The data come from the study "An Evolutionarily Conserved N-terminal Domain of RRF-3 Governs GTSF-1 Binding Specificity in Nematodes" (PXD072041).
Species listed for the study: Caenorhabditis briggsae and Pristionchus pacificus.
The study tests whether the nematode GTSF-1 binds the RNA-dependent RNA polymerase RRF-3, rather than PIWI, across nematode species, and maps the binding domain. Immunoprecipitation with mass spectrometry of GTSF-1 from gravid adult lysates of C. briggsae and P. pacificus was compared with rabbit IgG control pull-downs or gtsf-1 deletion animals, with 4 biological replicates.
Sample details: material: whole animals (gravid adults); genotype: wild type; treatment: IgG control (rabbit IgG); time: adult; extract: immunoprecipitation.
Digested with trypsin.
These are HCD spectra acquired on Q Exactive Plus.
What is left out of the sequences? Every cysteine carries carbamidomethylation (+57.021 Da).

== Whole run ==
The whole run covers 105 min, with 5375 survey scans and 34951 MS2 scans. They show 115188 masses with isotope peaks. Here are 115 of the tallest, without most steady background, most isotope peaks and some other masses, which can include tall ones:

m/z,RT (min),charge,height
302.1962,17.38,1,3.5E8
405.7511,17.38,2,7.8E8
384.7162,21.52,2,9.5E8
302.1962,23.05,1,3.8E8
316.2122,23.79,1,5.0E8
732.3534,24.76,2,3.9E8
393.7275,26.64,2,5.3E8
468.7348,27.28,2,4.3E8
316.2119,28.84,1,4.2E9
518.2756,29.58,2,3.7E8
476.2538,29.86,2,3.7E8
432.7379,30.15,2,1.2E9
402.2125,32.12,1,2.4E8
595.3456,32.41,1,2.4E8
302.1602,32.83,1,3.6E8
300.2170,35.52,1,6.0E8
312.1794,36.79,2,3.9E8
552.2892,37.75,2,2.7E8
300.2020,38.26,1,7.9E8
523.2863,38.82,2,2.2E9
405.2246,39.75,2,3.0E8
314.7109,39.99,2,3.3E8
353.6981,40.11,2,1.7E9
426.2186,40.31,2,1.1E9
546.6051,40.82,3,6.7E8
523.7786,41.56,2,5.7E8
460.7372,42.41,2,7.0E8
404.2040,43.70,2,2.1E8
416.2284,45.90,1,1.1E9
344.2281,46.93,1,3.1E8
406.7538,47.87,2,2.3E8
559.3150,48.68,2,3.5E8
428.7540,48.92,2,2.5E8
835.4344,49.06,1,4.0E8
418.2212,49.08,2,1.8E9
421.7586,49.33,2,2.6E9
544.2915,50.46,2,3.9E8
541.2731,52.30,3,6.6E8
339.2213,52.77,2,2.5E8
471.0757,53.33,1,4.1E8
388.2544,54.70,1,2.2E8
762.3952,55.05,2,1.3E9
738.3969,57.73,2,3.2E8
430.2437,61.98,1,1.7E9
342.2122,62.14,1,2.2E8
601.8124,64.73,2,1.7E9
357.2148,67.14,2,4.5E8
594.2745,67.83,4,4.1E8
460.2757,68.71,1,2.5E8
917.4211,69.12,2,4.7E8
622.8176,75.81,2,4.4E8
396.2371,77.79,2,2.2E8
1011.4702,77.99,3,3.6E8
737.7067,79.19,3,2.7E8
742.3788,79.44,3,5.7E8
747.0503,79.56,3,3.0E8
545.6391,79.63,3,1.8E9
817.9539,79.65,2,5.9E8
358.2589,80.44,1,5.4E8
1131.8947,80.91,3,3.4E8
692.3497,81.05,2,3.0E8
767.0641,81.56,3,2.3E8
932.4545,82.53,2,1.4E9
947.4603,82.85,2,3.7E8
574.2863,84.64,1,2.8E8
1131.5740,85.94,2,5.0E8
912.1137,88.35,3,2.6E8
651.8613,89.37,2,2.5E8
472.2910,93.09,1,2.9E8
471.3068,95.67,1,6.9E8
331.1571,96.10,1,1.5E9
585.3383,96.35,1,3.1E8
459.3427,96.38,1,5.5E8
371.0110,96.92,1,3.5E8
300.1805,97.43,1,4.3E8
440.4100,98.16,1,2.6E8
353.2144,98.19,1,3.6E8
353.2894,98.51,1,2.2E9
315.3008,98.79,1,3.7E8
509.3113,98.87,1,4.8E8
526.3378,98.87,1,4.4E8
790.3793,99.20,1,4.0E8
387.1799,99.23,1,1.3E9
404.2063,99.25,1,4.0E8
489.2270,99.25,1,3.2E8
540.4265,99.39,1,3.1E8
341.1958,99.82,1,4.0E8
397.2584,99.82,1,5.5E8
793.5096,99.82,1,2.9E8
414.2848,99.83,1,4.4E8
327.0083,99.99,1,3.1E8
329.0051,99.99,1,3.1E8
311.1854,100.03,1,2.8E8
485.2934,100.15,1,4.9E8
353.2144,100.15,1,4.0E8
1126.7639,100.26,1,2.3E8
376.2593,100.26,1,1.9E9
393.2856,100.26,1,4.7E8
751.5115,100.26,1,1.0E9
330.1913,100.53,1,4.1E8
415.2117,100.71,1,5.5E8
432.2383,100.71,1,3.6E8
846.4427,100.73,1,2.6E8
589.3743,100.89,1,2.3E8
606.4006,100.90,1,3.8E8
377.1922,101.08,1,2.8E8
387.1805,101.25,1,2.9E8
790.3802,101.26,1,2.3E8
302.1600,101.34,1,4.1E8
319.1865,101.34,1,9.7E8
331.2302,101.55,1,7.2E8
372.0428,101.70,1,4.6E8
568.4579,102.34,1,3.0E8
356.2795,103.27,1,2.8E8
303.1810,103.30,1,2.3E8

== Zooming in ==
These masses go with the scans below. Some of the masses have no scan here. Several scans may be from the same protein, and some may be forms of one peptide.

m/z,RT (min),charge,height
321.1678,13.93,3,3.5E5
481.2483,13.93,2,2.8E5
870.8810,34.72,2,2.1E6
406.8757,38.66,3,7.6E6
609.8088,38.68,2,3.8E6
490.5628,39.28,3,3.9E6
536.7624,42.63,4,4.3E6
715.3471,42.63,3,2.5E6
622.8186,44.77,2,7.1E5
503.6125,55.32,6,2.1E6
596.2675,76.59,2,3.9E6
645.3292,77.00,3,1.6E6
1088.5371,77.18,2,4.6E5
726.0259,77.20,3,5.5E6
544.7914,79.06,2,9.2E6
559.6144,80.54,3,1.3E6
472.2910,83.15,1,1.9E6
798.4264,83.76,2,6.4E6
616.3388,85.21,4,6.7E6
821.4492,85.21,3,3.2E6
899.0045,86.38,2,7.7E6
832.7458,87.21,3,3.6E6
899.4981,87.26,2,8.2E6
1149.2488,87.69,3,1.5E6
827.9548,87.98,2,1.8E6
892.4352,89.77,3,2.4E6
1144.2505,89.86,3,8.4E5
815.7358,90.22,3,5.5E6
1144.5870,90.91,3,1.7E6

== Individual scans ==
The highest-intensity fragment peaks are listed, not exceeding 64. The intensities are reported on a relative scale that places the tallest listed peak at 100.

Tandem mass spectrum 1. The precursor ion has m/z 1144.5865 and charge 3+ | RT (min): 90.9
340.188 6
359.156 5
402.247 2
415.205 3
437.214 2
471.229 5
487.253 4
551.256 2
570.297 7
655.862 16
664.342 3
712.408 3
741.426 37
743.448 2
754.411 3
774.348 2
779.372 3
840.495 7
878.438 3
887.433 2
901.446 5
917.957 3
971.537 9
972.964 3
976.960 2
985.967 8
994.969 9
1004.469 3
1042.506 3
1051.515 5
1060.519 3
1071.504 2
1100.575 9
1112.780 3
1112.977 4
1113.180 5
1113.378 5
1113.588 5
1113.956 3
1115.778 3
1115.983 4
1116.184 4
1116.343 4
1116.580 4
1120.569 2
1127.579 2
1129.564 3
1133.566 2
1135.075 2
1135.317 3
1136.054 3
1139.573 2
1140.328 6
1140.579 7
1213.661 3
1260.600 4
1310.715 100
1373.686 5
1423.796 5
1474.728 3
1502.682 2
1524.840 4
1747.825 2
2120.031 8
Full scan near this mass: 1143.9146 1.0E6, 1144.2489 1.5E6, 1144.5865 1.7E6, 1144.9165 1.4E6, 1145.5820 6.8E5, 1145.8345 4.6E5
Suggested sequence: ADATKPGIM[Oxidation]PFDITTGDGTTIPLEMVPLEQVR picked at isotope +2
Chance of being right: 0.85
Not ruled out: ADATKP[Oxidation]GIMPFDITTGDGTTIPLEMVPLEQVR picked at isotope +2, probability 0.10
The doubt is over which residue is modified.
Assigned peaks under the best match: internal-PLE (340.188), b4 (359.156), y3 (402.247), internal-PGIM[Oxidation] (415.205), internal-PLEM (471.229), b5 (487.253), internal-PLEMV (570.297), y11 2+ (655.862), y12 2+ (712.408), y6 (741.426), b8 (754.411), y7 (840.495), b9 (901.446), y8 (971.537), b20-H2O 2+ (994.969), b21-H2O 2+ (1051.515), b21 2+ (1060.519), y9 (1100.575), y10 (1213.661), b12 (1260.600), y11 (1310.715), b13 (1373.686), y12 (1423.796), b14 (1474.728), y13 (1524.840), b17 (1747.825), b21 (2120.031)

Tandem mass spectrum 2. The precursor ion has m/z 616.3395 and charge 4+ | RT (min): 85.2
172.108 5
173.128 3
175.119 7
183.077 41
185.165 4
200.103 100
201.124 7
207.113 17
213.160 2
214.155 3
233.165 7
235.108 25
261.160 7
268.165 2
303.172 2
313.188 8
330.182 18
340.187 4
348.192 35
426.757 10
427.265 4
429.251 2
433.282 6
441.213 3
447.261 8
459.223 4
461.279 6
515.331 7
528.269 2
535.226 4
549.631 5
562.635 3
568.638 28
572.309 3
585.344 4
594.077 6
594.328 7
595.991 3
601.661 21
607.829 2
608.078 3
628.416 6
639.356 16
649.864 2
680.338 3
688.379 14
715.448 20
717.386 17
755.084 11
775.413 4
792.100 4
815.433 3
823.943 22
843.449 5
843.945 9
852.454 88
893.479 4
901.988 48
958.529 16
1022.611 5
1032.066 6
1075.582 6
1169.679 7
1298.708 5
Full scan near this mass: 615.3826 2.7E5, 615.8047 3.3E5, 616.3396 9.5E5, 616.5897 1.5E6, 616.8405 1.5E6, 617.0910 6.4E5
Suggested sequence: AQISFLVGPNHEFGLHSINLIR
Chance of being right: 0.99
Assigned peaks: a2 (172.108), internal-IS-CO (173.128), y1 (175.119), b2-NH3 (183.077), internal-LV-CO (185.165), b2 (200.103), internal-IS (201.124), internal-SF-CO (207.113), internal-LV (213.160), internal-FL-CO (233.165), internal-SF (235.108), internal-FL (261.160), b3 (313.188), internal-ISF-H2O (330.182), internal-ISF (348.192), y7 2+ (426.757), internal-SFLV (447.261), internal-ISFL (461.279), y4 (515.331), y14 3+ (549.631), y15 3+ (568.638), y10 2+ (585.344), y16 3+ (601.661), y5 (628.416), y17 3+ (639.356), y11 2+ (649.864), y18 3+ (688.379), y6 (715.448), y19 3+ (717.386), y20 3+ (755.084), y13 2+ (775.413), y14-NH3 2+ (815.433), y14 2+ (823.943), y15-H2O 2+ (843.449), y15-NH3 2+ (843.945), y15 2+ (852.454), y16-NH3 2+ (893.479), y16 2+ (901.988), y17 2+ (958.529), y9 (1022.611), y18 2+ (1032.066), y19 2+ (1075.582), y10 (1169.679)

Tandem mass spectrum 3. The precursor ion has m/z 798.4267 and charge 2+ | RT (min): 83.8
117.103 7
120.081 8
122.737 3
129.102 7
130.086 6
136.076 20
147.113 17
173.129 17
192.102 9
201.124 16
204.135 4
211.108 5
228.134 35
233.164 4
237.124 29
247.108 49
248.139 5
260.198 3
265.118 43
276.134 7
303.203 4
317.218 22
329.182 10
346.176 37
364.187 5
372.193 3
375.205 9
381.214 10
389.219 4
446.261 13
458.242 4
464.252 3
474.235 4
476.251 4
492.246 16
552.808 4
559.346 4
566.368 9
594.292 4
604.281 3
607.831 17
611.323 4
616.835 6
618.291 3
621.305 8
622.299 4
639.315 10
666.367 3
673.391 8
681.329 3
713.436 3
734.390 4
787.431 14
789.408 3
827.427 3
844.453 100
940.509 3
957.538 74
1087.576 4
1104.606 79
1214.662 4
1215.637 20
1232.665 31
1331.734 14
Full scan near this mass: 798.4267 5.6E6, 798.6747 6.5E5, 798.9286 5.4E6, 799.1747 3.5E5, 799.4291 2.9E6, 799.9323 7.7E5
Suggested sequence: YTVQFLGNNLEGLK
Chance of being right: 0.99
Assigned peaks: imm(F) (120.081), y1-H2O (129.102), y1-NH3 (130.086), imm(Y) (136.076), y1 (147.113), internal-TV-CO (173.129), internal-TV (201.124), internal-VQ (228.134), a2 (237.124), b2-H2O (247.108), internal-QF-CO (248.139), y2 (260.198), b2 (265.118), internal-QF (276.134), y3 (317.218), internal-TVQ (329.182), b3-H2O (346.176), b3 (364.187), internal-VQF (375.205), internal-QFL (389.219), y4 (446.261), a4 (464.252), b4-H2O (474.235), internal-TVQF (476.251), b4 (492.246), y10 2+ (552.808), y5 (559.346), y11-H2O 2+ (607.831), a5 (611.323), y11 2+ (616.835), b5-H2O (621.305), b5 (639.315), y12 2+ (666.367), y6 (673.391), b6-H2O (734.390), y7 (787.431), y8-NH3 (827.427), y8 (844.453), y9-NH3 (940.509), y9 (957.538), y10-NH3 (1087.576), y10 (1104.606), y11-H2O (1214.662), y11-NH3 (1215.637), y11 (1232.665), y12 (1331.734)

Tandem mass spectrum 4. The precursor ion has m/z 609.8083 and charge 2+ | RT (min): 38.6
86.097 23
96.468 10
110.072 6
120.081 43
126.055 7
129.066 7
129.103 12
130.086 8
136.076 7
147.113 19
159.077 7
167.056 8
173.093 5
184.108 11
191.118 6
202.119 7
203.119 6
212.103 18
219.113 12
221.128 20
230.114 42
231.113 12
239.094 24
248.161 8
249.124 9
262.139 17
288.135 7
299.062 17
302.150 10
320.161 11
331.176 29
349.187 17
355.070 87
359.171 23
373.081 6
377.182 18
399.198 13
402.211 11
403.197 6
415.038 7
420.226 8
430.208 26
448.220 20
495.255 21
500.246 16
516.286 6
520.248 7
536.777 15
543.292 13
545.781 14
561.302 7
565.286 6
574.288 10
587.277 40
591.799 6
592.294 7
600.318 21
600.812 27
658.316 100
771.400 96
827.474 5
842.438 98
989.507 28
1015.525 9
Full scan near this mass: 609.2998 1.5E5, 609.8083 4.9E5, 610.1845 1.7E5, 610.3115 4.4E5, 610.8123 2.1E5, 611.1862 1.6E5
Suggested sequence: AGTFALASTHDK
Chance of being right: 0.99
Assigned peaks: imm(L/I) (86.097), imm(H) (110.072), imm(F) (120.081), b2 (129.066), y1-H2O (129.103), y1-NH3 (130.086), y1 (147.113), internal-GT (159.077), internal-FA-CO (191.118), a3 (202.119), b3-H2O (212.103), internal-FA (219.113), internal-TF-CO (221.128), b3 (230.114), internal-TF-H2O (231.113), internal-TF (249.124), y2 (262.139), internal-TFA-H2O (302.150), internal-TFA (320.161), a4 (349.187), b4-H2O (359.171), b4 (377.182), y3 (399.198), a5 (420.226), b5-H2O (430.208), b5 (448.220), y9 2+ (495.255), y4 (500.246), y10-H2O 2+ (536.777), b6-H2O (543.292), y10 2+ (545.781), b6 (561.302), y11-H2O 2+ (565.286), y11 2+ (574.288), y5 (587.277), y6 (658.316), y7 (771.400), y8 (842.438), y9 (989.507)

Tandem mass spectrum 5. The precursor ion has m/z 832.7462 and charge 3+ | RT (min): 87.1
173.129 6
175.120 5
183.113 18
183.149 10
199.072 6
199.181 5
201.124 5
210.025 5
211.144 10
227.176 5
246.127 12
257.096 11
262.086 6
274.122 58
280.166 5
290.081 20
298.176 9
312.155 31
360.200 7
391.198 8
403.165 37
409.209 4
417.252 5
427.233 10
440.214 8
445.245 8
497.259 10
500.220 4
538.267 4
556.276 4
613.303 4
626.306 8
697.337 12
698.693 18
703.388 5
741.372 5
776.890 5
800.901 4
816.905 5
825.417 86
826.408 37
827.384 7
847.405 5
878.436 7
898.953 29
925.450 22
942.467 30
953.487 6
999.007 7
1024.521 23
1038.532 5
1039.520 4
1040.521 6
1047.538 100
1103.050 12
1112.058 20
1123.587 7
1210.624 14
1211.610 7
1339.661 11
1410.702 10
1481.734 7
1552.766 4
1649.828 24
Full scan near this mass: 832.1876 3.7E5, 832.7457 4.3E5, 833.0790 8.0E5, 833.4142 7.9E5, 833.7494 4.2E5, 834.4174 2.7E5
Suggested sequence: ICEPLSFPAAAESVVVEAEHGQR
Chance of being right: 0.99
Assigned peaks: internal-LS-CO (173.129), y1 (175.120), internal-LS-H2O (183.113), internal-PL-CO (183.149), internal-LS (201.124), internal-PL (211.144), a2 (246.127), internal-CE-CO (262.086), b2 (274.122), internal-PLS-H2O (280.166), internal-CE (290.081), internal-PLS (298.176), y3 (360.200), b3 (403.165), internal-PAAAE (440.214), internal-PLSF (445.245), y4 (497.259), b4 (500.220), b5 (613.303), y5 (626.306), y6 (697.337), y20 3+ (698.693), y14 2+ (741.372), y15 2+ (776.890), y16-NH3 2+ (816.905), y16 2+ (825.417), b7 (847.405), y17 2+ (898.953), y8 (925.450), y18 2+ (942.467), y19 2+ (999.007), y9 (1024.521), y20-H2O 2+ (1038.532), y20 2+ (1047.538), y21-H2O 2+ (1103.050), y21 2+ (1112.058), y10 (1123.587), y11 (1210.624), y12 (1339.661), y13 (1410.702), y14 (1481.734), y15 (1552.766), y16 (1649.828)

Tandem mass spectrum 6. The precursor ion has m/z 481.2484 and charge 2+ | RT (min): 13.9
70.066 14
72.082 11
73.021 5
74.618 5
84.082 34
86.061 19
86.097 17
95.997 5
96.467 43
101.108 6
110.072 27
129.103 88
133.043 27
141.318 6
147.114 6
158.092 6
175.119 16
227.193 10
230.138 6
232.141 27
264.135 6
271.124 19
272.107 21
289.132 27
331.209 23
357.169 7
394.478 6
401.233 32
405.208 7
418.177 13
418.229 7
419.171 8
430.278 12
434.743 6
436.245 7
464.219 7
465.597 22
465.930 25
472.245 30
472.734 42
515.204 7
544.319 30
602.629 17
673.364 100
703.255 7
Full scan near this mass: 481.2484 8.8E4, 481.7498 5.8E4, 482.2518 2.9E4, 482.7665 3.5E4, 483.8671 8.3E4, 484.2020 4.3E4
Suggested sequence: CKENVVGR
Chance of being right: 0.99
Assigned peaks: imm(V) (72.082), imm(K-NH3) (84.082), imm(K) (101.108), a1 (133.043), y1-NH3 (158.092), y1 (175.119), y2 (232.141), b2-H2O (271.124), b2-NH3 (272.107), b2 (289.132), y3 (331.209), b6-NH3 2+ (357.169), y7 2+ (401.233), b3 (418.177), y4 (430.278), precursor-H2O 2+ (472.245), precursor-NH3 2+ (472.734), y5 (544.319), y6 (673.364)

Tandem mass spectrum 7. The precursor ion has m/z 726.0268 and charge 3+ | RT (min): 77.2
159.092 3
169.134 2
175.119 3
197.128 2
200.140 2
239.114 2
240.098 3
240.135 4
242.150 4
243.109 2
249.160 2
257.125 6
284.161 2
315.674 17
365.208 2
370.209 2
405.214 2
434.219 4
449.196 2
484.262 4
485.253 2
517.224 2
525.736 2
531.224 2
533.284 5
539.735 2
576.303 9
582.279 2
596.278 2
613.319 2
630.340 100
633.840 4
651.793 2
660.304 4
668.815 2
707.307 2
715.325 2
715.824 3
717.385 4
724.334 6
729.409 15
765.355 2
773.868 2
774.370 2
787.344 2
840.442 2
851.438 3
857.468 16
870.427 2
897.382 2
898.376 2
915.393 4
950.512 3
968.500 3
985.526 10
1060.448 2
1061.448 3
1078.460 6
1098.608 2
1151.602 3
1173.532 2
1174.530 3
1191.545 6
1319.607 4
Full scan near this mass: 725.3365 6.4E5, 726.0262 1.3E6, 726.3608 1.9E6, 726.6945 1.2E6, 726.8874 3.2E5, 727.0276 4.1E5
Suggested sequence: EKDWNNQYLQQVPVCVR
Chance of being right: 0.99
Assigned peaks: imm(W) (159.092), internal-VP-CO (169.134), y1 (175.119), internal-VP (197.128), b2-H2O (240.135), internal-LQ (242.150), internal-NQ (243.109), internal-QQ (257.125), y5 2+ (315.674), y6 2+ (365.208), internal-LQQ (370.209), internal-QYL (405.214), y3 (434.219), b7-H2O 2+ (449.196), b8-NH3 2+ (531.224), y4 (533.284), b8 2+ (539.735), b9 2+ (596.278), y5-NH3 (613.319), y5 (630.340), b10-NH3 2+ (651.793), b10 2+ (660.304), b11-H2O 2+ (715.325), b11-NH3 2+ (715.824), b11 2+ (724.334), y6 (729.409), b12-NH3 2+ (765.355), b12 2+ (773.868), b12 2+ isotope (774.370), b6 (787.344), y7-NH3 (840.442), y7 (857.468), b7-H2O (897.382), b7-NH3 (898.376), b7 (915.393), y8-NH3 (968.500), y8 (985.526), b8-H2O (1060.448), b8-H2O isotope (1061.448), b8 (1078.460), y9 (1098.608), b9-H2O (1173.532), b9 (1191.545), b10 (1319.607)

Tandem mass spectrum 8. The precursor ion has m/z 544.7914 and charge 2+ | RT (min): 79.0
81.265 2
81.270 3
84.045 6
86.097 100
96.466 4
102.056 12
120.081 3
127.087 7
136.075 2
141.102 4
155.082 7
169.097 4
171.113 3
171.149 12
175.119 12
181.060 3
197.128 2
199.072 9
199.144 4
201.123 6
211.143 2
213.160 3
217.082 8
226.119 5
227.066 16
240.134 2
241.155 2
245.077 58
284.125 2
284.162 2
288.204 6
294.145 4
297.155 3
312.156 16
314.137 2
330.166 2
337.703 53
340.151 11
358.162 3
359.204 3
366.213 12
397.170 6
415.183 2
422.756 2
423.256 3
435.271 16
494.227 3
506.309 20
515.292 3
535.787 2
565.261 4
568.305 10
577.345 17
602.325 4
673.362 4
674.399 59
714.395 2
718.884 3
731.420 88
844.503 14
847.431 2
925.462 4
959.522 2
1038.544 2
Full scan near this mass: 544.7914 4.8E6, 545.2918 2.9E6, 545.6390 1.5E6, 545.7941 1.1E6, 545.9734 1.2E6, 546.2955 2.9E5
Suggested sequence: EDIGPAAFIR
Chance of being right: 0.99
Assigned peaks: imm(E-H2O) (84.045), imm(L/I) (86.097), a1 (102.056), imm(F) (120.081), internal-GP-CO (127.087), internal-PA-CO (141.102), internal-GP (155.082), internal-PA (169.097), internal-IG (171.113), y1 (175.119), a2 (217.082), internal-GPA (226.119), b2-H2O (227.066), internal-PAA (240.134), b2 (245.077), y2 (288.204), internal-GPAA (297.155), a3 (330.166), y6 2+ (337.703), b3-H2O (340.151), b3 (358.162), y7 2+ (366.213), b4-H2O (397.170), b4 (415.183), y8 2+ (422.756), y3 (435.271), b5-H2O (494.227), y4 (506.309), precursor-H2O 2+ (535.787), b6-H2O (565.261), y5 (577.345), y6 (674.399), y7-NH3 (714.395), y7 (731.420), y8 (844.503)

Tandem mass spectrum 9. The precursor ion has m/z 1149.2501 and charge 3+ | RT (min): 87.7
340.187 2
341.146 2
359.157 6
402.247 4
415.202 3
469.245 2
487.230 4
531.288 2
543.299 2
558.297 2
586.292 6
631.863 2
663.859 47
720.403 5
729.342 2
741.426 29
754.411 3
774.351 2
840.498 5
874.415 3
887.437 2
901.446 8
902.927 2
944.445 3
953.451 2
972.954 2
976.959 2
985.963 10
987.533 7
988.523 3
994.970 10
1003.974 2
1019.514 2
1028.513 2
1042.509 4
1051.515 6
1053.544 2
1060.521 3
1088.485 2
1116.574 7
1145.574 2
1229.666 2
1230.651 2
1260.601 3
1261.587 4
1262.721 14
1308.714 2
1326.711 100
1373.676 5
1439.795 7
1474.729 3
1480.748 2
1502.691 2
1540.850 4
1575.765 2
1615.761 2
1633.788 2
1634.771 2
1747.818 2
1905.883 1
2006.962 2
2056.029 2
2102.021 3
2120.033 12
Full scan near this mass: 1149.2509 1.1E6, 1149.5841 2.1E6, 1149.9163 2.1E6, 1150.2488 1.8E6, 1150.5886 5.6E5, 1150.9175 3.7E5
Suggested sequence: ADATKPGIM[Oxidation]PFDITTGDGTTIPLEM[Oxidation]VPLEQVR
Chance of being right: 0.99
Assigned peaks: internal-PLE (340.187), b4-H2O (341.146), b4 (359.157), y3 (402.247), internal-PGIM[Oxidation] (415.202), b5-H2O (469.245), y4 (531.288), internal-PLEM[Oxidation]V (586.292), y11-CH4SO 2+ (631.863), y11 2+ (663.859), y12 2+ (720.403), y6 (741.426), b8 (754.411), y7 (840.498), b17 2+ (874.415), b9 (901.446), b18 2+ (902.927), b19-H2O 2+ (944.445), b19 2+ (953.451), y8 (987.533), b20-H2O 2+ (994.970), b20 2+ (1003.974), y19-NH3 2+ (1028.513), b21-H2O 2+ (1051.515), b21 2+ (1060.521), y9 (1116.574), b11 (1145.574), y10 (1229.666), b12 (1260.601), y11-CH4SO (1262.721), y11 (1326.711), b13 (1373.676), y12 (1439.795), b14 (1474.729), y13 (1540.850), b15 (1575.765), b16-NH3 (1615.761), b17 (1747.818), b19 (1905.883), y19-NH3 (2056.029), b21-H2O (2102.021), b21 (2120.033)

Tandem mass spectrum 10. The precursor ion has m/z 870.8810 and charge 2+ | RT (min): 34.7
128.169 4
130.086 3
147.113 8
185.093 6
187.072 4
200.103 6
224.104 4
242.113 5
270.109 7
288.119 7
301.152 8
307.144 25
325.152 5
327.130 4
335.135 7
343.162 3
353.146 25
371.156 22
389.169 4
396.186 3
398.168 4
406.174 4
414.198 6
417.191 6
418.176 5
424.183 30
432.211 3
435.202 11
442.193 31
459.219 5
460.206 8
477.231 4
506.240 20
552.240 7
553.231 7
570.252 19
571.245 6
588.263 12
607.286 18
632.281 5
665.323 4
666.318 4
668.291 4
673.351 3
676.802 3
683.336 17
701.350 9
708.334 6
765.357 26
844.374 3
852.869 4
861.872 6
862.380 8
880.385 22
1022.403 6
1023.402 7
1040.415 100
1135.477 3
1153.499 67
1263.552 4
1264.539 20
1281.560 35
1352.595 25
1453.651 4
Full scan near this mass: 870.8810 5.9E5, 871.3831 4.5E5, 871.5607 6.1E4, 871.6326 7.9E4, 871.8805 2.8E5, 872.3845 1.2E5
Suggested sequence: EGTTAQICDGTTAQCK
Chance of being right: 0.99
Assigned peaks: y1-NH3 (130.086), y1 (147.113), b2 (187.072), internal-AQ (200.103), b3-H2O (270.109), b3 (288.119), internal-TAQ (301.152), y2 (307.144), b4-H2O (371.156), b4 (389.169), y3-H2O (417.191), y3-NH3 (418.176), a5 (432.211), y3 (435.202), b5-H2O (442.193), b5 (460.206), y4 (506.240), b6-H2O (570.252), b6 (588.263), y5 (607.286), y11-H2O 2+ (632.281), y12-NH3 2+ (668.291), a7 (673.351), y12 2+ (676.802), b7-H2O (683.336), b7 (701.350), y6 (708.334), y7 (765.357), precursor-H2O 2+ (861.872), precursor-H2O 2+ isotope (862.380), y8 (880.385), y9-H2O (1022.403), y9 (1040.415), y10 (1153.499), y11-H2O (1263.552), y11-NH3 (1264.539), y11 (1281.560), y12 (1352.595), y13 (1453.651)

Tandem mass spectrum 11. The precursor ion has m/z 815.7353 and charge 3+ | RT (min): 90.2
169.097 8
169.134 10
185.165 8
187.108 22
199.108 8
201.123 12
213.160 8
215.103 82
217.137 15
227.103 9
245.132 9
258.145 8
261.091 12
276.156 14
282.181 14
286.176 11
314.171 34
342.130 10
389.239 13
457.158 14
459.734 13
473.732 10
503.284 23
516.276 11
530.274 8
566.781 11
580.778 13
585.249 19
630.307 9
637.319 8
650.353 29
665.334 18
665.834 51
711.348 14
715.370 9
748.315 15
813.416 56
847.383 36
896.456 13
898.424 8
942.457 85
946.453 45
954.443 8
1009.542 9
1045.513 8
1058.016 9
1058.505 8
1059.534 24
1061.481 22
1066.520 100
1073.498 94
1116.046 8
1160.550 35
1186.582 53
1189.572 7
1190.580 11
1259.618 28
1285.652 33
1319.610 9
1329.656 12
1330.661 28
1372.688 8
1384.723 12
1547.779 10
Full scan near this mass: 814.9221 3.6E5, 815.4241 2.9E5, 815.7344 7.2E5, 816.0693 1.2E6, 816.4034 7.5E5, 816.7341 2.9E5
Suggested sequence: VDVPEDDKYVVLMEYFNLEK
Chance of being right: 0.99
Assigned peaks: internal-VL-CO (185.165), a2 (187.108), internal-PE-CO (199.108), internal-VL (213.160), b2 (215.103), internal-LM-CO (217.137), internal-PE (227.103), internal-LM (245.132), y2-H2O (258.145), internal-ME (261.091), y2 (276.156), a3 (286.176), b3 (314.171), internal-PED (342.130), y3 (389.239), internal-PEDD (457.158), y4 (503.284), b10 2+ (580.778), internal-PEDDK (585.249), b11 2+ (630.307), y5 (650.353), y17 3+ (711.348), internal-PEDDKY (748.315), y6 (813.416), b8 (898.424), y7 (942.457), b9 (1061.481), y17 2+ (1066.520), y8 (1073.498), y18 2+ (1116.046), b10 (1160.550), y9 (1186.582), b11 (1259.618), y10 (1285.652), y11 (1384.723), y12 (1547.779)

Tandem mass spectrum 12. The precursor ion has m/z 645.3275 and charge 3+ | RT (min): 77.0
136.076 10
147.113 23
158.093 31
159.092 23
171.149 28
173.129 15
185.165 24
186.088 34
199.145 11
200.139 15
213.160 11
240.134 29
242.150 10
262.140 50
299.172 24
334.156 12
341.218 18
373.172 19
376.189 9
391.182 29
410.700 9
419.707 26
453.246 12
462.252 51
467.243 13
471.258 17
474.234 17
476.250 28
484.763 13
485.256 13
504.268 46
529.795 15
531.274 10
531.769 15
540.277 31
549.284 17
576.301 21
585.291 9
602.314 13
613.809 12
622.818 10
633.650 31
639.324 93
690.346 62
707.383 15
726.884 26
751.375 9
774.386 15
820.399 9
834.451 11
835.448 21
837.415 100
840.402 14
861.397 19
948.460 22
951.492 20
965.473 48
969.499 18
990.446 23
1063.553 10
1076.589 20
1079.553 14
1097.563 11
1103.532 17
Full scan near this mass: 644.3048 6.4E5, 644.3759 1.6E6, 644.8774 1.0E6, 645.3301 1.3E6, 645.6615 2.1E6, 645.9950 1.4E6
Suggested sequence: EKERPESIQFWLEDK
Chance of being right: 0.99
Assigned peaks: y1 (147.113), imm(W) (159.092), b2-H2O (240.134), internal-IQ (242.150), y2 (262.140), internal-FW (334.156), y3-H2O (373.172), b6-H2O 2+ (376.189), y3 (391.182), y6-NH3 2+ (410.700), b7-H2O 2+ (419.707), y7-H2O 2+ (474.234), b8-H2O 2+ (476.250), b8 2+ (485.256), y4 (504.268), y8-NH3 2+ (531.274), b9-H2O 2+ (540.277), b9 2+ (549.284), y14 3+ (602.314), b10-H2O 2+ (613.809), b10 2+ (622.818), precursor-H2O 3+ (639.324), y5 (690.346), b6-H2O (751.375), y6 (837.415), b8-H2O (951.492), y7 (965.473), b8 (969.499), b9-H2O (1079.553), b9 (1097.563)

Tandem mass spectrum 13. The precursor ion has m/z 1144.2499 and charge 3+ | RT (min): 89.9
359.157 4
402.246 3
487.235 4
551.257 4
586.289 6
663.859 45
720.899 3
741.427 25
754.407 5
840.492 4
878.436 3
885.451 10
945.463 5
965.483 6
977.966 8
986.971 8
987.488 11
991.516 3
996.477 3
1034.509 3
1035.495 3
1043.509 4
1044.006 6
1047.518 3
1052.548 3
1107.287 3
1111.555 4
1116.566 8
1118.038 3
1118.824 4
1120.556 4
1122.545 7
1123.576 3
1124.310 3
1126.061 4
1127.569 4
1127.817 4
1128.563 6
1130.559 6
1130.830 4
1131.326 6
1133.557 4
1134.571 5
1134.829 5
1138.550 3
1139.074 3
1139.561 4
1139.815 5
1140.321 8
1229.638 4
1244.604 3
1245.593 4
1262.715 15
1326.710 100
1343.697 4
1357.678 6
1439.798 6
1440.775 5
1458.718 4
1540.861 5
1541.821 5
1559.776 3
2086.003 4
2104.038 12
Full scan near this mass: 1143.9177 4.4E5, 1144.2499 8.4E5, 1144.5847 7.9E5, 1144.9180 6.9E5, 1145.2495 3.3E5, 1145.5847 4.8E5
Suggested sequence: ADATKPGIMPFDITTGDGTTIPLEM[Oxidation]VPLEQVR picked at isotope +1
Chance of being right: 0.90
Assigned peaks: b4 (359.157), y3 (402.246), internal-PLEM[Oxidation]V (586.289), y11 2+ (663.859), y6 (741.427), b8 (754.407), y7 (840.492), b9 (885.451), b19 2+ (945.463), b10-NH3 (965.483), b20-H2O 2+ (986.971), b21-H2O 2+ (1043.509), b21-NH3 2+ (1044.006), b11-H2O (1111.555), y9 (1116.566), y10 (1229.638), b12 (1244.604), y11-CH4SO (1262.715), y11 (1326.710), b13 (1357.678), y12 (1439.798), b14 (1458.718), y13 (1540.861), b15 (1559.776), b21-H2O (2086.003), b21 (2104.038)

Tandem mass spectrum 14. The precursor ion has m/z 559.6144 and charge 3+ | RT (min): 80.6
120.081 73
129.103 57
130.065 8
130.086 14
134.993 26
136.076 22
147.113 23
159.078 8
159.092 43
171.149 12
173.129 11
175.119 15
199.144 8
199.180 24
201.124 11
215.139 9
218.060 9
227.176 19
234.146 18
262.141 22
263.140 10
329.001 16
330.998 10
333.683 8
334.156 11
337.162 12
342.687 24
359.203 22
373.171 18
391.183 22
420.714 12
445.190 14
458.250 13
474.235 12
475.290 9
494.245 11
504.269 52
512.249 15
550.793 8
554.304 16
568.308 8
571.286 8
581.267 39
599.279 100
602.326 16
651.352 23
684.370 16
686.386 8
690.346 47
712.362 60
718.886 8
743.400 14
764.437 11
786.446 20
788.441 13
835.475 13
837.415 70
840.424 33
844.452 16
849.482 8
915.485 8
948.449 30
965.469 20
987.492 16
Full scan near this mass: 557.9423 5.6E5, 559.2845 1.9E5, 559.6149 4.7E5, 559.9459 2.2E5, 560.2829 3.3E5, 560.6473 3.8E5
Relative to scan 12, this peptide measures about 257.14 Da lighter. Shared peaks include that scan's y1, y2, y3, y4, y5, y6 and y7. Shifted by that mass, divided by the ion's charge: scan 12's b8 to 712.362 (b6 here), b9 to 840.424 (b7 here), b9 2+ to 420.714 (b7 2+ here), b10 2+ to 494.245 (b8 2+ here).
Suggested sequence: ERPESIQFWLEDK
Chance of being right: 0.99
Assigned peaks: imm(F) (120.081), y1-H2O (129.103), y1-NH3 (130.086), y1 (147.113), imm(W) (159.092), internal-SI-CO (173.129), internal-SI (201.124), y2 (262.141), internal-FW (334.156), y5-NH3 2+ (337.162), y3-H2O (373.171), y3 (391.183), b7 2+ (420.714), y7-H2O 2+ (474.235), b8 2+ (494.245), y4 (504.269), b4 (512.249), a5 (571.286), b5-H2O (581.267), b5 (599.279), a6 (684.370), y5 (690.346), b6 (712.362), y6 (837.415), b7 (840.424), y7-NH3 (948.449), y7 (965.469), b8 (987.492)

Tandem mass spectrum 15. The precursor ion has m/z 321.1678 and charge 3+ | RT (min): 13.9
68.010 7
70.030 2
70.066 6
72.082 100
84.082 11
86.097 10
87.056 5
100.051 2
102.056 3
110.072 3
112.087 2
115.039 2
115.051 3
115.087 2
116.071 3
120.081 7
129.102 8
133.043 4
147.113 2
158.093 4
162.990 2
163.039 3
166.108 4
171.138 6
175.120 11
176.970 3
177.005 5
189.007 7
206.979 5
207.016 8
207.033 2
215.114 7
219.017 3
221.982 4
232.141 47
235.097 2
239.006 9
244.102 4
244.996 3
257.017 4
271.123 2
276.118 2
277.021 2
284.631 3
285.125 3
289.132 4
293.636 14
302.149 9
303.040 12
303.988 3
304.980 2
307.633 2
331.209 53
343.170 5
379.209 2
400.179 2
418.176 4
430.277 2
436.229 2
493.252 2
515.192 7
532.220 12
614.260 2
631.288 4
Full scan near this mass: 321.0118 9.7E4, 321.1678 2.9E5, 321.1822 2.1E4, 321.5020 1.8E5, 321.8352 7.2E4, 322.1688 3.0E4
The same neutral mass as scan 6, at another charge and at about the same time. Shared peaks include scan 6's b2, b3, y1, y2, y3 and y4.
Suggested sequence: CKENVVGR
Chance of being right: 0.99
Assigned peaks: imm(V) (72.082), imm(K-NH3) (84.082), imm(N) (87.056), imm(E) (102.056), imm(R-NH3) (112.087), a1 (133.043), y1-NH3 (158.093), y3 2+ (166.108), y1 (175.120), y2-NH3 (215.114), y2 (232.141), b2-H2O (271.123), b2 (289.132), b5-NH3 2+ (307.633), y3 (331.209), b3 (418.176), y4 (430.277), b4-NH3 (515.192), b4 (532.220), b5-NH3 (614.260), b5 (631.288)

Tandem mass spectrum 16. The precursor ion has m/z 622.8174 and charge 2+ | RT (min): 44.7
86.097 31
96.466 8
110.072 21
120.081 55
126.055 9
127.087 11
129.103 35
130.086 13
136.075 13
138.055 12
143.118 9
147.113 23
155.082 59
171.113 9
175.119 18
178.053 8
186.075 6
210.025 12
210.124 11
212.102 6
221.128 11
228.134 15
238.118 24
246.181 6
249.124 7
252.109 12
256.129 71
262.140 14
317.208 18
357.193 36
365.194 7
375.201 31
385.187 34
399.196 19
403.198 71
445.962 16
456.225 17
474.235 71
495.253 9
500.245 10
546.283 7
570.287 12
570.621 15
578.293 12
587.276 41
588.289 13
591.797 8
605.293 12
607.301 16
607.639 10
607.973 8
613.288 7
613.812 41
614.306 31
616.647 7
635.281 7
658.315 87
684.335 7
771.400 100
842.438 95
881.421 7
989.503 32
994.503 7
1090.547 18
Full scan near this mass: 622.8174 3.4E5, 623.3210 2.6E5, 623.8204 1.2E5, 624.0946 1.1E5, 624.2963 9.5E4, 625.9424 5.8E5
Relative to scan 4, the neutral mass is about 26.02 Da heavier. The peaks in common include scan 4's y3, y4, y5, y6, y7, y8, y9 and y9 2+. Shifted by that mass: scan 4's b2 to 155.082, b3 to 256.129, b4 to 403.198, b5 to 474.235.
Suggested sequence: [Delta:H(2)C(2)]-AGTFALASTHDK
Chance of being right: 0.85
Assigned peaks: imm(L/I) (86.097), imm(H) (110.072), imm(F) (120.081), a2 (127.087), y1-H2O (129.103), y1-NH3 (130.086), y1 (147.113), b2 (155.082), internal-TF-CO (221.128), a3 (228.134), b3-H2O (238.118), internal-TF (249.124), b3 (256.129), y2 (262.140), a4 (375.201), b4-H2O (385.187), y3 (399.196), b4 (403.198), b5-H2O (456.225), b5 (474.235), y9 2+ (495.253), y4 (500.245), y5 (587.276), precursor-H2O 2+ (613.812), precursor-NH3 2+ (614.306), y6 (658.315), y7 (771.400), y8 (842.438), y9 (989.503), y10 (1090.547)

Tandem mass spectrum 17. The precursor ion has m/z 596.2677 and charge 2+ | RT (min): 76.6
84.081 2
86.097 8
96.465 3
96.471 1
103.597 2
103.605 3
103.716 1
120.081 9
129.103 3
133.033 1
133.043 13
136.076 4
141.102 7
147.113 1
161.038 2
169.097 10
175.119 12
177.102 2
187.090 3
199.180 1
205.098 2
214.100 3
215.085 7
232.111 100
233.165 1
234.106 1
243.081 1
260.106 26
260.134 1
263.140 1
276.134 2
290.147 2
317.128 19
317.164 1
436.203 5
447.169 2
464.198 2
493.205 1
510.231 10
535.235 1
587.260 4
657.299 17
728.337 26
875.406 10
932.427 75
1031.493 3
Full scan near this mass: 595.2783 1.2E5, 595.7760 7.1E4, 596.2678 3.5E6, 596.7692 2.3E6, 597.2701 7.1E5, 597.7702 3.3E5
Suggested sequence: CVGFAFGYDR
Chance of being right: 0.99
Assigned peaks: imm(F) (120.081), a1 (133.043), imm(Y) (136.076), y1 (175.119), internal-GF-CO (177.102), internal-GF (205.098), a2 (232.111), b2 (260.106), internal-GFA (276.134), y2 (290.147), b3 (317.128), a4 (436.203), b4 (464.198), y4-NH3 (493.205), y4 (510.231), b5 (535.235), precursor-H2O 2+ (587.260), y5 (657.299), y6 (728.337), y7 (875.406), y8 (932.427), y9 (1031.493)

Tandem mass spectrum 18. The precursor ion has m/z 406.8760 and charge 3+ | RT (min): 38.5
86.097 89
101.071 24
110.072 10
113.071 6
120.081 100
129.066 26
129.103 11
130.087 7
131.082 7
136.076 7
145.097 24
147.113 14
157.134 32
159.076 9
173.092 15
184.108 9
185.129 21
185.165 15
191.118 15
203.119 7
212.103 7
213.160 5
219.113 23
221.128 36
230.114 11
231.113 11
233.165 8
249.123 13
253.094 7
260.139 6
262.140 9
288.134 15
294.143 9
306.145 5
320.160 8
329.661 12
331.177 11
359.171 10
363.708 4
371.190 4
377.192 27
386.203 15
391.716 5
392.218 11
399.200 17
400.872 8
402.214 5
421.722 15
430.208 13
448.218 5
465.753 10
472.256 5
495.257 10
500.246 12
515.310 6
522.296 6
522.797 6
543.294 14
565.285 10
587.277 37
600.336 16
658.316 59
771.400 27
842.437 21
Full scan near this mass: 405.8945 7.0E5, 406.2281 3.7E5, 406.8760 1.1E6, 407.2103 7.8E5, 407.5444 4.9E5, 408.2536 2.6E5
The same neutral mass as scan 4, in a different charge state and at about the same time. Recurring here: that scan's y2, y3, y4, y5, y6, y7, y8 and y9 2+.
Suggested sequence: AGTFALASTHDK
Chance of being right: 0.99
Assigned peaks: imm(L/I) (86.097), a2 (101.071), imm(H) (110.072), imm(F) (120.081), b2 (129.066), y1-H2O (129.103), y1-NH3 (130.087), internal-GT-CO (131.082), y1 (147.113), internal-AL-CO (157.134), internal-GT (159.076), internal-AL (185.129), internal-FA-CO (191.118), b3-H2O (212.103), internal-FA (219.113), internal-TF-CO (221.128), b3 (230.114), internal-TF-H2O (231.113), internal-TF (249.123), internal-HD (253.094), y2 (262.140), internal-GTF-H2O (288.134), y5 2+ (294.143), internal-GTF (306.145), internal-TFA (320.160), y6 2+ (329.661), b4-H2O (359.171), y7 2+ (386.203), y3 (399.200), precursor-H2O 3+ (400.872), y8 2+ (421.722), b5-H2O (430.208), b5 (448.218), y9 2+ (495.257), y4 (500.246), b6-H2O (543.294), y11-H2O 2+ (565.285), y5 (587.277), y6 (658.316), y7 (771.400), y8 (842.437)

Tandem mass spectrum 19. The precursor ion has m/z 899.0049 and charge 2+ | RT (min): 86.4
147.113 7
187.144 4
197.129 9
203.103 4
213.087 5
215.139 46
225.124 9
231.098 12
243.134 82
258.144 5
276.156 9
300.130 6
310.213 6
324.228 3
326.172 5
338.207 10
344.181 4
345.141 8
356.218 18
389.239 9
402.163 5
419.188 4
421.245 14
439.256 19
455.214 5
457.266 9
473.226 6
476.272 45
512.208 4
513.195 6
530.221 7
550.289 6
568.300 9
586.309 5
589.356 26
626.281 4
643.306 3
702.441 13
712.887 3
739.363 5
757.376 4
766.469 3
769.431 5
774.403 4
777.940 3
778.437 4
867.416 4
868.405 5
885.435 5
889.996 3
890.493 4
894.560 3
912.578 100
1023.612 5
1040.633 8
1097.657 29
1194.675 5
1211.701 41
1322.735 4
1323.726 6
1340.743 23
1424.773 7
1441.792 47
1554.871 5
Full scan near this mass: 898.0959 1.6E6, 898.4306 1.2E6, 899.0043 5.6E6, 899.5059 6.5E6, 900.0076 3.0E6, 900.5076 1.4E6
Suggested sequence: ELITENGQPLLLSLEK
Chance of being right: 0.99
Assigned peaks: y1 (147.113), internal-TE-CO (203.103), internal-TE-H2O (213.087), a2 (215.139), b2-H2O (225.124), internal-TE (231.098), b2 (243.134), y2-H2O (258.144), y2 (276.156), internal-NGQ (300.130), internal-PLL (324.228), internal-ITE-H2O (326.172), b3-H2O (338.207), internal-ITE (344.181), internal-TEN (345.141), b3 (356.218), y3 (389.239), internal-TENG (402.163), b4-H2O (439.256), b4 (457.266), y4 (476.272), b5-H2O (568.300), b5 (586.309), y5 (589.356), y6 (702.441), y13-NH3 2+ (712.887), b7-H2O (739.363), b7 (757.376), y14-NH3 2+ (769.431), y14 2+ (777.940), y14 2+ isotope (778.437), b8-H2O (867.416), b8-NH3 (868.405), b8 (885.435), precursor-H2O 2+ (889.996), precursor-NH3 2+ (890.493), y8-H2O (894.560), y8 (912.578), y9-NH3 (1023.612), y9 (1040.633), y10 (1097.657), y11-NH3 (1194.675), y11 (1211.701), y12-H2O (1322.735), y12-NH3 (1323.726), y12 (1340.743), y13-NH3 (1424.773), y13 (1441.792), y14 (1554.871)

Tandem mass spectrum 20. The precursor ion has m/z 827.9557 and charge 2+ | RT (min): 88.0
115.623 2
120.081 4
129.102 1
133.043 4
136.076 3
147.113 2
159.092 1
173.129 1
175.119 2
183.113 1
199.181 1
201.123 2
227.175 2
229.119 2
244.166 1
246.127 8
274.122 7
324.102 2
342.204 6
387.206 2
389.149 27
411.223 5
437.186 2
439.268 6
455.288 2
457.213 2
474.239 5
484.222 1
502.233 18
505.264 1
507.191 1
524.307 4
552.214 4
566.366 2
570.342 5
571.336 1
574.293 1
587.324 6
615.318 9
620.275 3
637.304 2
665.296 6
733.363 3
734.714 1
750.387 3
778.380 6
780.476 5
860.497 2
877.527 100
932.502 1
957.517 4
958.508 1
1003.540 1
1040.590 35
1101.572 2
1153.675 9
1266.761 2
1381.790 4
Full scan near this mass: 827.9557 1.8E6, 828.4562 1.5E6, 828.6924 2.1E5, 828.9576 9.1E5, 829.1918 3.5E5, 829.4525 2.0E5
Suggested sequence: CLDLLYPPLPQVAR
Chance of being right: 0.99
Assigned peaks: a1 (133.043), imm(Y) (136.076), y1 (175.119), internal-LL-CO (199.181), internal-LD-CO (201.123), internal-LL (227.175), internal-LD (229.119), a2 (246.127), b2 (274.122), internal-LDL (342.204), b3 (389.149), y8 2+ (439.268), internal-LDLL (455.288), a4 (474.239), b4-H2O (484.222), b4 (502.233), internal-DLLY (505.264), y5 (570.342), a5 (587.324), b5 (615.318), a6 (750.387), b6 (778.380), y7 (780.476), y8-NH3 (860.497), y8 (877.527), y9 (1040.590), y10 (1153.675), y11 (1266.761), y12 (1381.790)

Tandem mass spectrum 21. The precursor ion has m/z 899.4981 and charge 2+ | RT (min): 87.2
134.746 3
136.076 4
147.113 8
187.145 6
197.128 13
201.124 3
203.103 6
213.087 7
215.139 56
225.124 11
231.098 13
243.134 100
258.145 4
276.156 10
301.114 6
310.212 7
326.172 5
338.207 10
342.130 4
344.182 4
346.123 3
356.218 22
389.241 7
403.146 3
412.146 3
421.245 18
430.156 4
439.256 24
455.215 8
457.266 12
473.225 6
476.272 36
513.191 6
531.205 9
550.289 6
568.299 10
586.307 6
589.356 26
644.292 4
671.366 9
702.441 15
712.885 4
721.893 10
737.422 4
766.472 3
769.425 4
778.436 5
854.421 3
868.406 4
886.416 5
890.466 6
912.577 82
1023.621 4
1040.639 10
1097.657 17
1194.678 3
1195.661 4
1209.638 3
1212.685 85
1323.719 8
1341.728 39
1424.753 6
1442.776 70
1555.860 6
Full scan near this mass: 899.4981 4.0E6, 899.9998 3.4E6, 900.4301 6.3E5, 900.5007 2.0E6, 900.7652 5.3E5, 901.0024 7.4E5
Relative to scan 19, the neutral mass is about 0.99 Da heavier. The peaks in common include scan 19's y2, y3, y4, y5, y6, y8, y9 and y10. Moved by the same mass: scan 19's b8 to 886.416, y11 to 1212.685, y12 to 1341.728, y13 to 1442.776, y14 to 1555.860.
Suggested sequence: ELITEN[Deamidated]GQPLLLSLEK
Chance of being right: 0.99
Assigned peaks: y1 (147.113), internal-LS (201.124), internal-TE-CO (203.103), internal-TE-H2O (213.087), a2 (215.139), b2-H2O (225.124), internal-TE (231.098), b2 (243.134), y2-H2O (258.145), y2 (276.156), internal-N[Deamidated]GQ (301.114), internal-ITE-H2O (326.172), b3-H2O (338.207), internal-ITE (344.182), internal-TEN[Deamidated] (346.123), b3 (356.218), y3 (389.241), internal-TEN[Deamidated]G (403.146), internal-EN[Deamidated]GQ (430.156), b4-H2O (439.256), b4 (457.266), y4 (476.272), b5-H2O (568.299), b5 (586.307), y5 (589.356), y12 2+ (671.366), y6 (702.441), y13-H2O 2+ (712.885), y13 2+ (721.893), y14-H2O 2+ (769.425), y14 2+ (778.436), b8-H2O (868.406), b8 (886.416), y8 (912.577), y9 (1040.639), y10 (1097.657), y11-H2O (1194.678), y11-NH3 (1195.661), b11 (1209.638), y11 (1212.685), y12-H2O (1323.719), y12 (1341.728), y13-H2O (1424.753), y13 (1442.776), y14 (1555.860)

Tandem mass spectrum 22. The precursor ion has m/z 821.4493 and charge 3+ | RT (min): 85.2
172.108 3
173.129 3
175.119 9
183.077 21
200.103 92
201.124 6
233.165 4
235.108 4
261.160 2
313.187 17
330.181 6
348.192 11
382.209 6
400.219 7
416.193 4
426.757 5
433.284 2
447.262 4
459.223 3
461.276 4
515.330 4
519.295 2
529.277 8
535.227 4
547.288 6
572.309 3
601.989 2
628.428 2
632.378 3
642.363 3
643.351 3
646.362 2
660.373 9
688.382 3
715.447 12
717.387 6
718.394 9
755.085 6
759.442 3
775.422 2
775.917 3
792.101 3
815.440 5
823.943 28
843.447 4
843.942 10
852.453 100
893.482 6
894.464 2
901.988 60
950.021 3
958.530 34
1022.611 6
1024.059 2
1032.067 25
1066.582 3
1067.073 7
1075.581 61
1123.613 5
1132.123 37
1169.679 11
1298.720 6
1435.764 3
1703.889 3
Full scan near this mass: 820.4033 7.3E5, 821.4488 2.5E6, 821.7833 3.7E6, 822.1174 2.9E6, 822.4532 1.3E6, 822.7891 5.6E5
The same neutral mass as scan 2, at another charge and at about the same time. Recurring here: that scan's y14 2+, y15 2+, y16 2+, y17 2+, y18 2+, y19 2+, y19 3+ and y20 3+.
Suggested sequence: AQISFLVGPNHEFGLHSINLIR
Chance of being right: 0.99
Assigned peaks: a2 (172.108), internal-IS-CO (173.129), y1 (175.119), b2-NH3 (183.077), b2 (200.103), internal-IS (201.124), internal-FL-CO (233.165), internal-SF (235.108), internal-FL (261.160), b3 (313.187), internal-ISF-H2O (330.181), internal-ISF (348.192), b4-H2O (382.209), b4 (400.219), y7 2+ (426.757), internal-SFLV (447.262), internal-ISFL (461.276), y4 (515.330), a5 (519.295), b5-H2O (529.277), b5 (547.288), a6 (632.378), b6-H2O (642.363), b6-NH3 (643.351), b6 (660.373), y6 (715.447), y19 3+ (717.387), y12 2+ (718.394), y20 3+ (755.085), b7 (759.442), y13 2+ (775.422), y13 2+ isotope (775.917), precursor-H2O 3+ (815.440), y14 2+ (823.943), y15-H2O 2+ (843.447), y15-NH3 2+ (843.942), y15 2+ (852.453), y16-NH3 2+ (893.482), y16 2+ (901.988), y17-NH3 2+ (950.021), y17 2+ (958.530), y9 (1022.611), y18 2+ (1032.067), y19-H2O 2+ (1066.582), y19-NH3 2+ (1067.073), y19 2+ (1075.581), y20-NH3 2+ (1123.613), y20 2+ (1132.123), y10 (1169.679), y11 (1298.720), y15 (1703.889)

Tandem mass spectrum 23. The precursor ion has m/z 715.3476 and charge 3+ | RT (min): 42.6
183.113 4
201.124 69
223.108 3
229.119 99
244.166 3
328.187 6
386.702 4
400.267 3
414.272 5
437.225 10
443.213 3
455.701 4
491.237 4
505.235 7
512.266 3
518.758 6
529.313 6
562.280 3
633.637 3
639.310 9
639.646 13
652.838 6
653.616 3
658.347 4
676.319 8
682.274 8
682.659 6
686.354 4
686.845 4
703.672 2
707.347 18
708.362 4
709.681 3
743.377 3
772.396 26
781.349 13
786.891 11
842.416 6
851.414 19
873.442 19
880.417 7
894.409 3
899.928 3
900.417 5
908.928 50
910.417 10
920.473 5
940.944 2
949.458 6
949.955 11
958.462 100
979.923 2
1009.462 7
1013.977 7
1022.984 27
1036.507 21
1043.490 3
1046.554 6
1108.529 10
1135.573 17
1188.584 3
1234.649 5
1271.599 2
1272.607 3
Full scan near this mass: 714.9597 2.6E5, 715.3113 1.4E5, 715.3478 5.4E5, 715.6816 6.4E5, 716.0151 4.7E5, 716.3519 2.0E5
Suggested sequence: VEVDESNHVVYTGGEERPK
Chance of being right: 0.99
Assigned peaks: a2 (201.124), b2 (229.119), y2 (244.166), b3 (328.187), y7 2+ (386.702), y3 (400.267), y8 2+ (437.225), b4 (443.213), b8 2+ (455.701), b9 2+ (505.235), y9 2+ (518.758), y4 (529.313), y17 3+ (639.310), y17 3+ isotope (639.646), y5 (658.347), y12 2+ (686.354), y13 2+ (743.377), y7 (772.396), y14 2+ (786.891), y15-H2O 2+ (842.416), y15 2+ (851.414), y8 (873.442), y16-H2O 2+ (899.928), y16-NH3 2+ (900.417), y16 2+ (908.928), y17-H2O 2+ (949.458), y17-NH3 2+ (949.955), y17 2+ (958.462), b9 (1009.462), y18-H2O 2+ (1013.977), y18 2+ (1022.984), y9 (1036.507), b10 (1108.529), y10 (1135.573), y11 (1234.649), b11 (1271.599), b11 isotope (1272.607)

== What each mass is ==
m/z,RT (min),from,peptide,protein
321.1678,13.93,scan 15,CKENVVGR,Uncharacterized protein (A0A8R1YFW3)
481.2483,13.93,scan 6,CKENVVGR,Uncharacterized protein (A0A8R1YFW3)
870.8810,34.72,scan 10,EGTTAQICDGTTAQCK,Uncharacterized protein (A0A8R1YFW3)
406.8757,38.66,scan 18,AGTFALASTHDK,Uncharacterized protein (A0A8R1YFW3)
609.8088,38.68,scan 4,AGTFALASTHDK,Uncharacterized protein (A0A8R1YFW3)
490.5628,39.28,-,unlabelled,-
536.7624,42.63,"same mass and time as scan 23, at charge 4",VEVDESNHVVYTGGEERPK,Uncharacterized protein (A0A8R1YFW3)
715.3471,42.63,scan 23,VEVDESNHVVYTGGEERPK,Uncharacterized protein (A0A8R1YFW3)
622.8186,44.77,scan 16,[Delta:H(2)C(2)]-AGTFALASTHDK,Uncharacterized protein (A0A8R1YFW3)
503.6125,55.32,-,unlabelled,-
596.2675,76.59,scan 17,CVGFAFGYDR,Uncharacterized protein (A0A8R1YFW3)
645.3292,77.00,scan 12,EKERPESIQFWLEDK,Uncharacterized protein (A0A8R1YFW3)
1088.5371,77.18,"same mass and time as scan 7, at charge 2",EKDWNNQYLQQVPVCVR,Uncharacterized protein (A0A8R1YFW3)
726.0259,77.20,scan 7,EKDWNNQYLQQVPVCVR,Uncharacterized protein (A0A8R1YFW3)
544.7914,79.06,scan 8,EDIGPAAFIR,Uncharacterized protein (A0A8R1YFW3)
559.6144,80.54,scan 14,ERPESIQFWLEDK,Uncharacterized protein (A0A8R1YFW3)
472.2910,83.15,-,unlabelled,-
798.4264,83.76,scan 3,YTVQFLGNNLEGLK,Uncharacterized protein (A0A8R1YFW3)
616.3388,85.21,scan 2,AQISFLVGPNHEFGLHSINLIR,Uncharacterized protein (A0A8R1YFW3)
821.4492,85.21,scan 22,AQISFLVGPNHEFGLHSINLIR,Uncharacterized protein (A0A8R1YFW3)
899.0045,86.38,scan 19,ELITENGQPLLLSLEK,Uncharacterized protein (A0A8R1YFW3)
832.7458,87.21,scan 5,ICEPLSFPAAAESVVVEAEHGQR,Uncharacterized protein (A0A8R1YFW3)
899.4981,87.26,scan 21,ELITEN[Deamidated]GQPLLLSLEK,Uncharacterized protein (A0A8R1YFW3)
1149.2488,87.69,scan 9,ADATKPGIM[Oxidation]PFDITTGDGTTIPLEM[Oxidation]VPLEQVR,Uncharacterized protein (A0A8R1YFW3)
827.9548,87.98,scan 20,CLDLLYPPLPQVAR,Uncharacterized protein (A0A8R1YFW3)
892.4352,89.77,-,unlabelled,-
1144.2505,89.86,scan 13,ADATKPGIMPFDITTGDGTTIPLEM[Oxidation]VPLEQVR picked at isotope +1,Uncharacterized protein (A0A8R1YFW3)
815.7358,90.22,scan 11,VDVPEDDKYVVLMEYFNLEK,Uncharacterized protein (A0A8R1YFW3)
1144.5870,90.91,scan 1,ADATKPGIM[Oxidation]PFDITTGDGTTIPLEMVPLEQVR picked at isotope +2 (site uncertain),Uncharacterized protein (A0A8R1YFW3)

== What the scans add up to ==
- Scans 1, 2, 3, 4, 5, 6, 7, 8, 9, 10, 11, 12, 13, 14, 15, 16, 17, 18, 19, 20, 21, 22 and 23: 16 peptides of Uncharacterized protein (WBGene00104946, A0A8R1YFW3, Pristionchus pacificus). These scans cover residues 1018-1073, 1085-1104, 1137-1152, 1155-1193, 1197-1219, 1311-1339, 1485-1494, 1554-1577, 1584-1595 and 1635-1653 of its 3682 residues.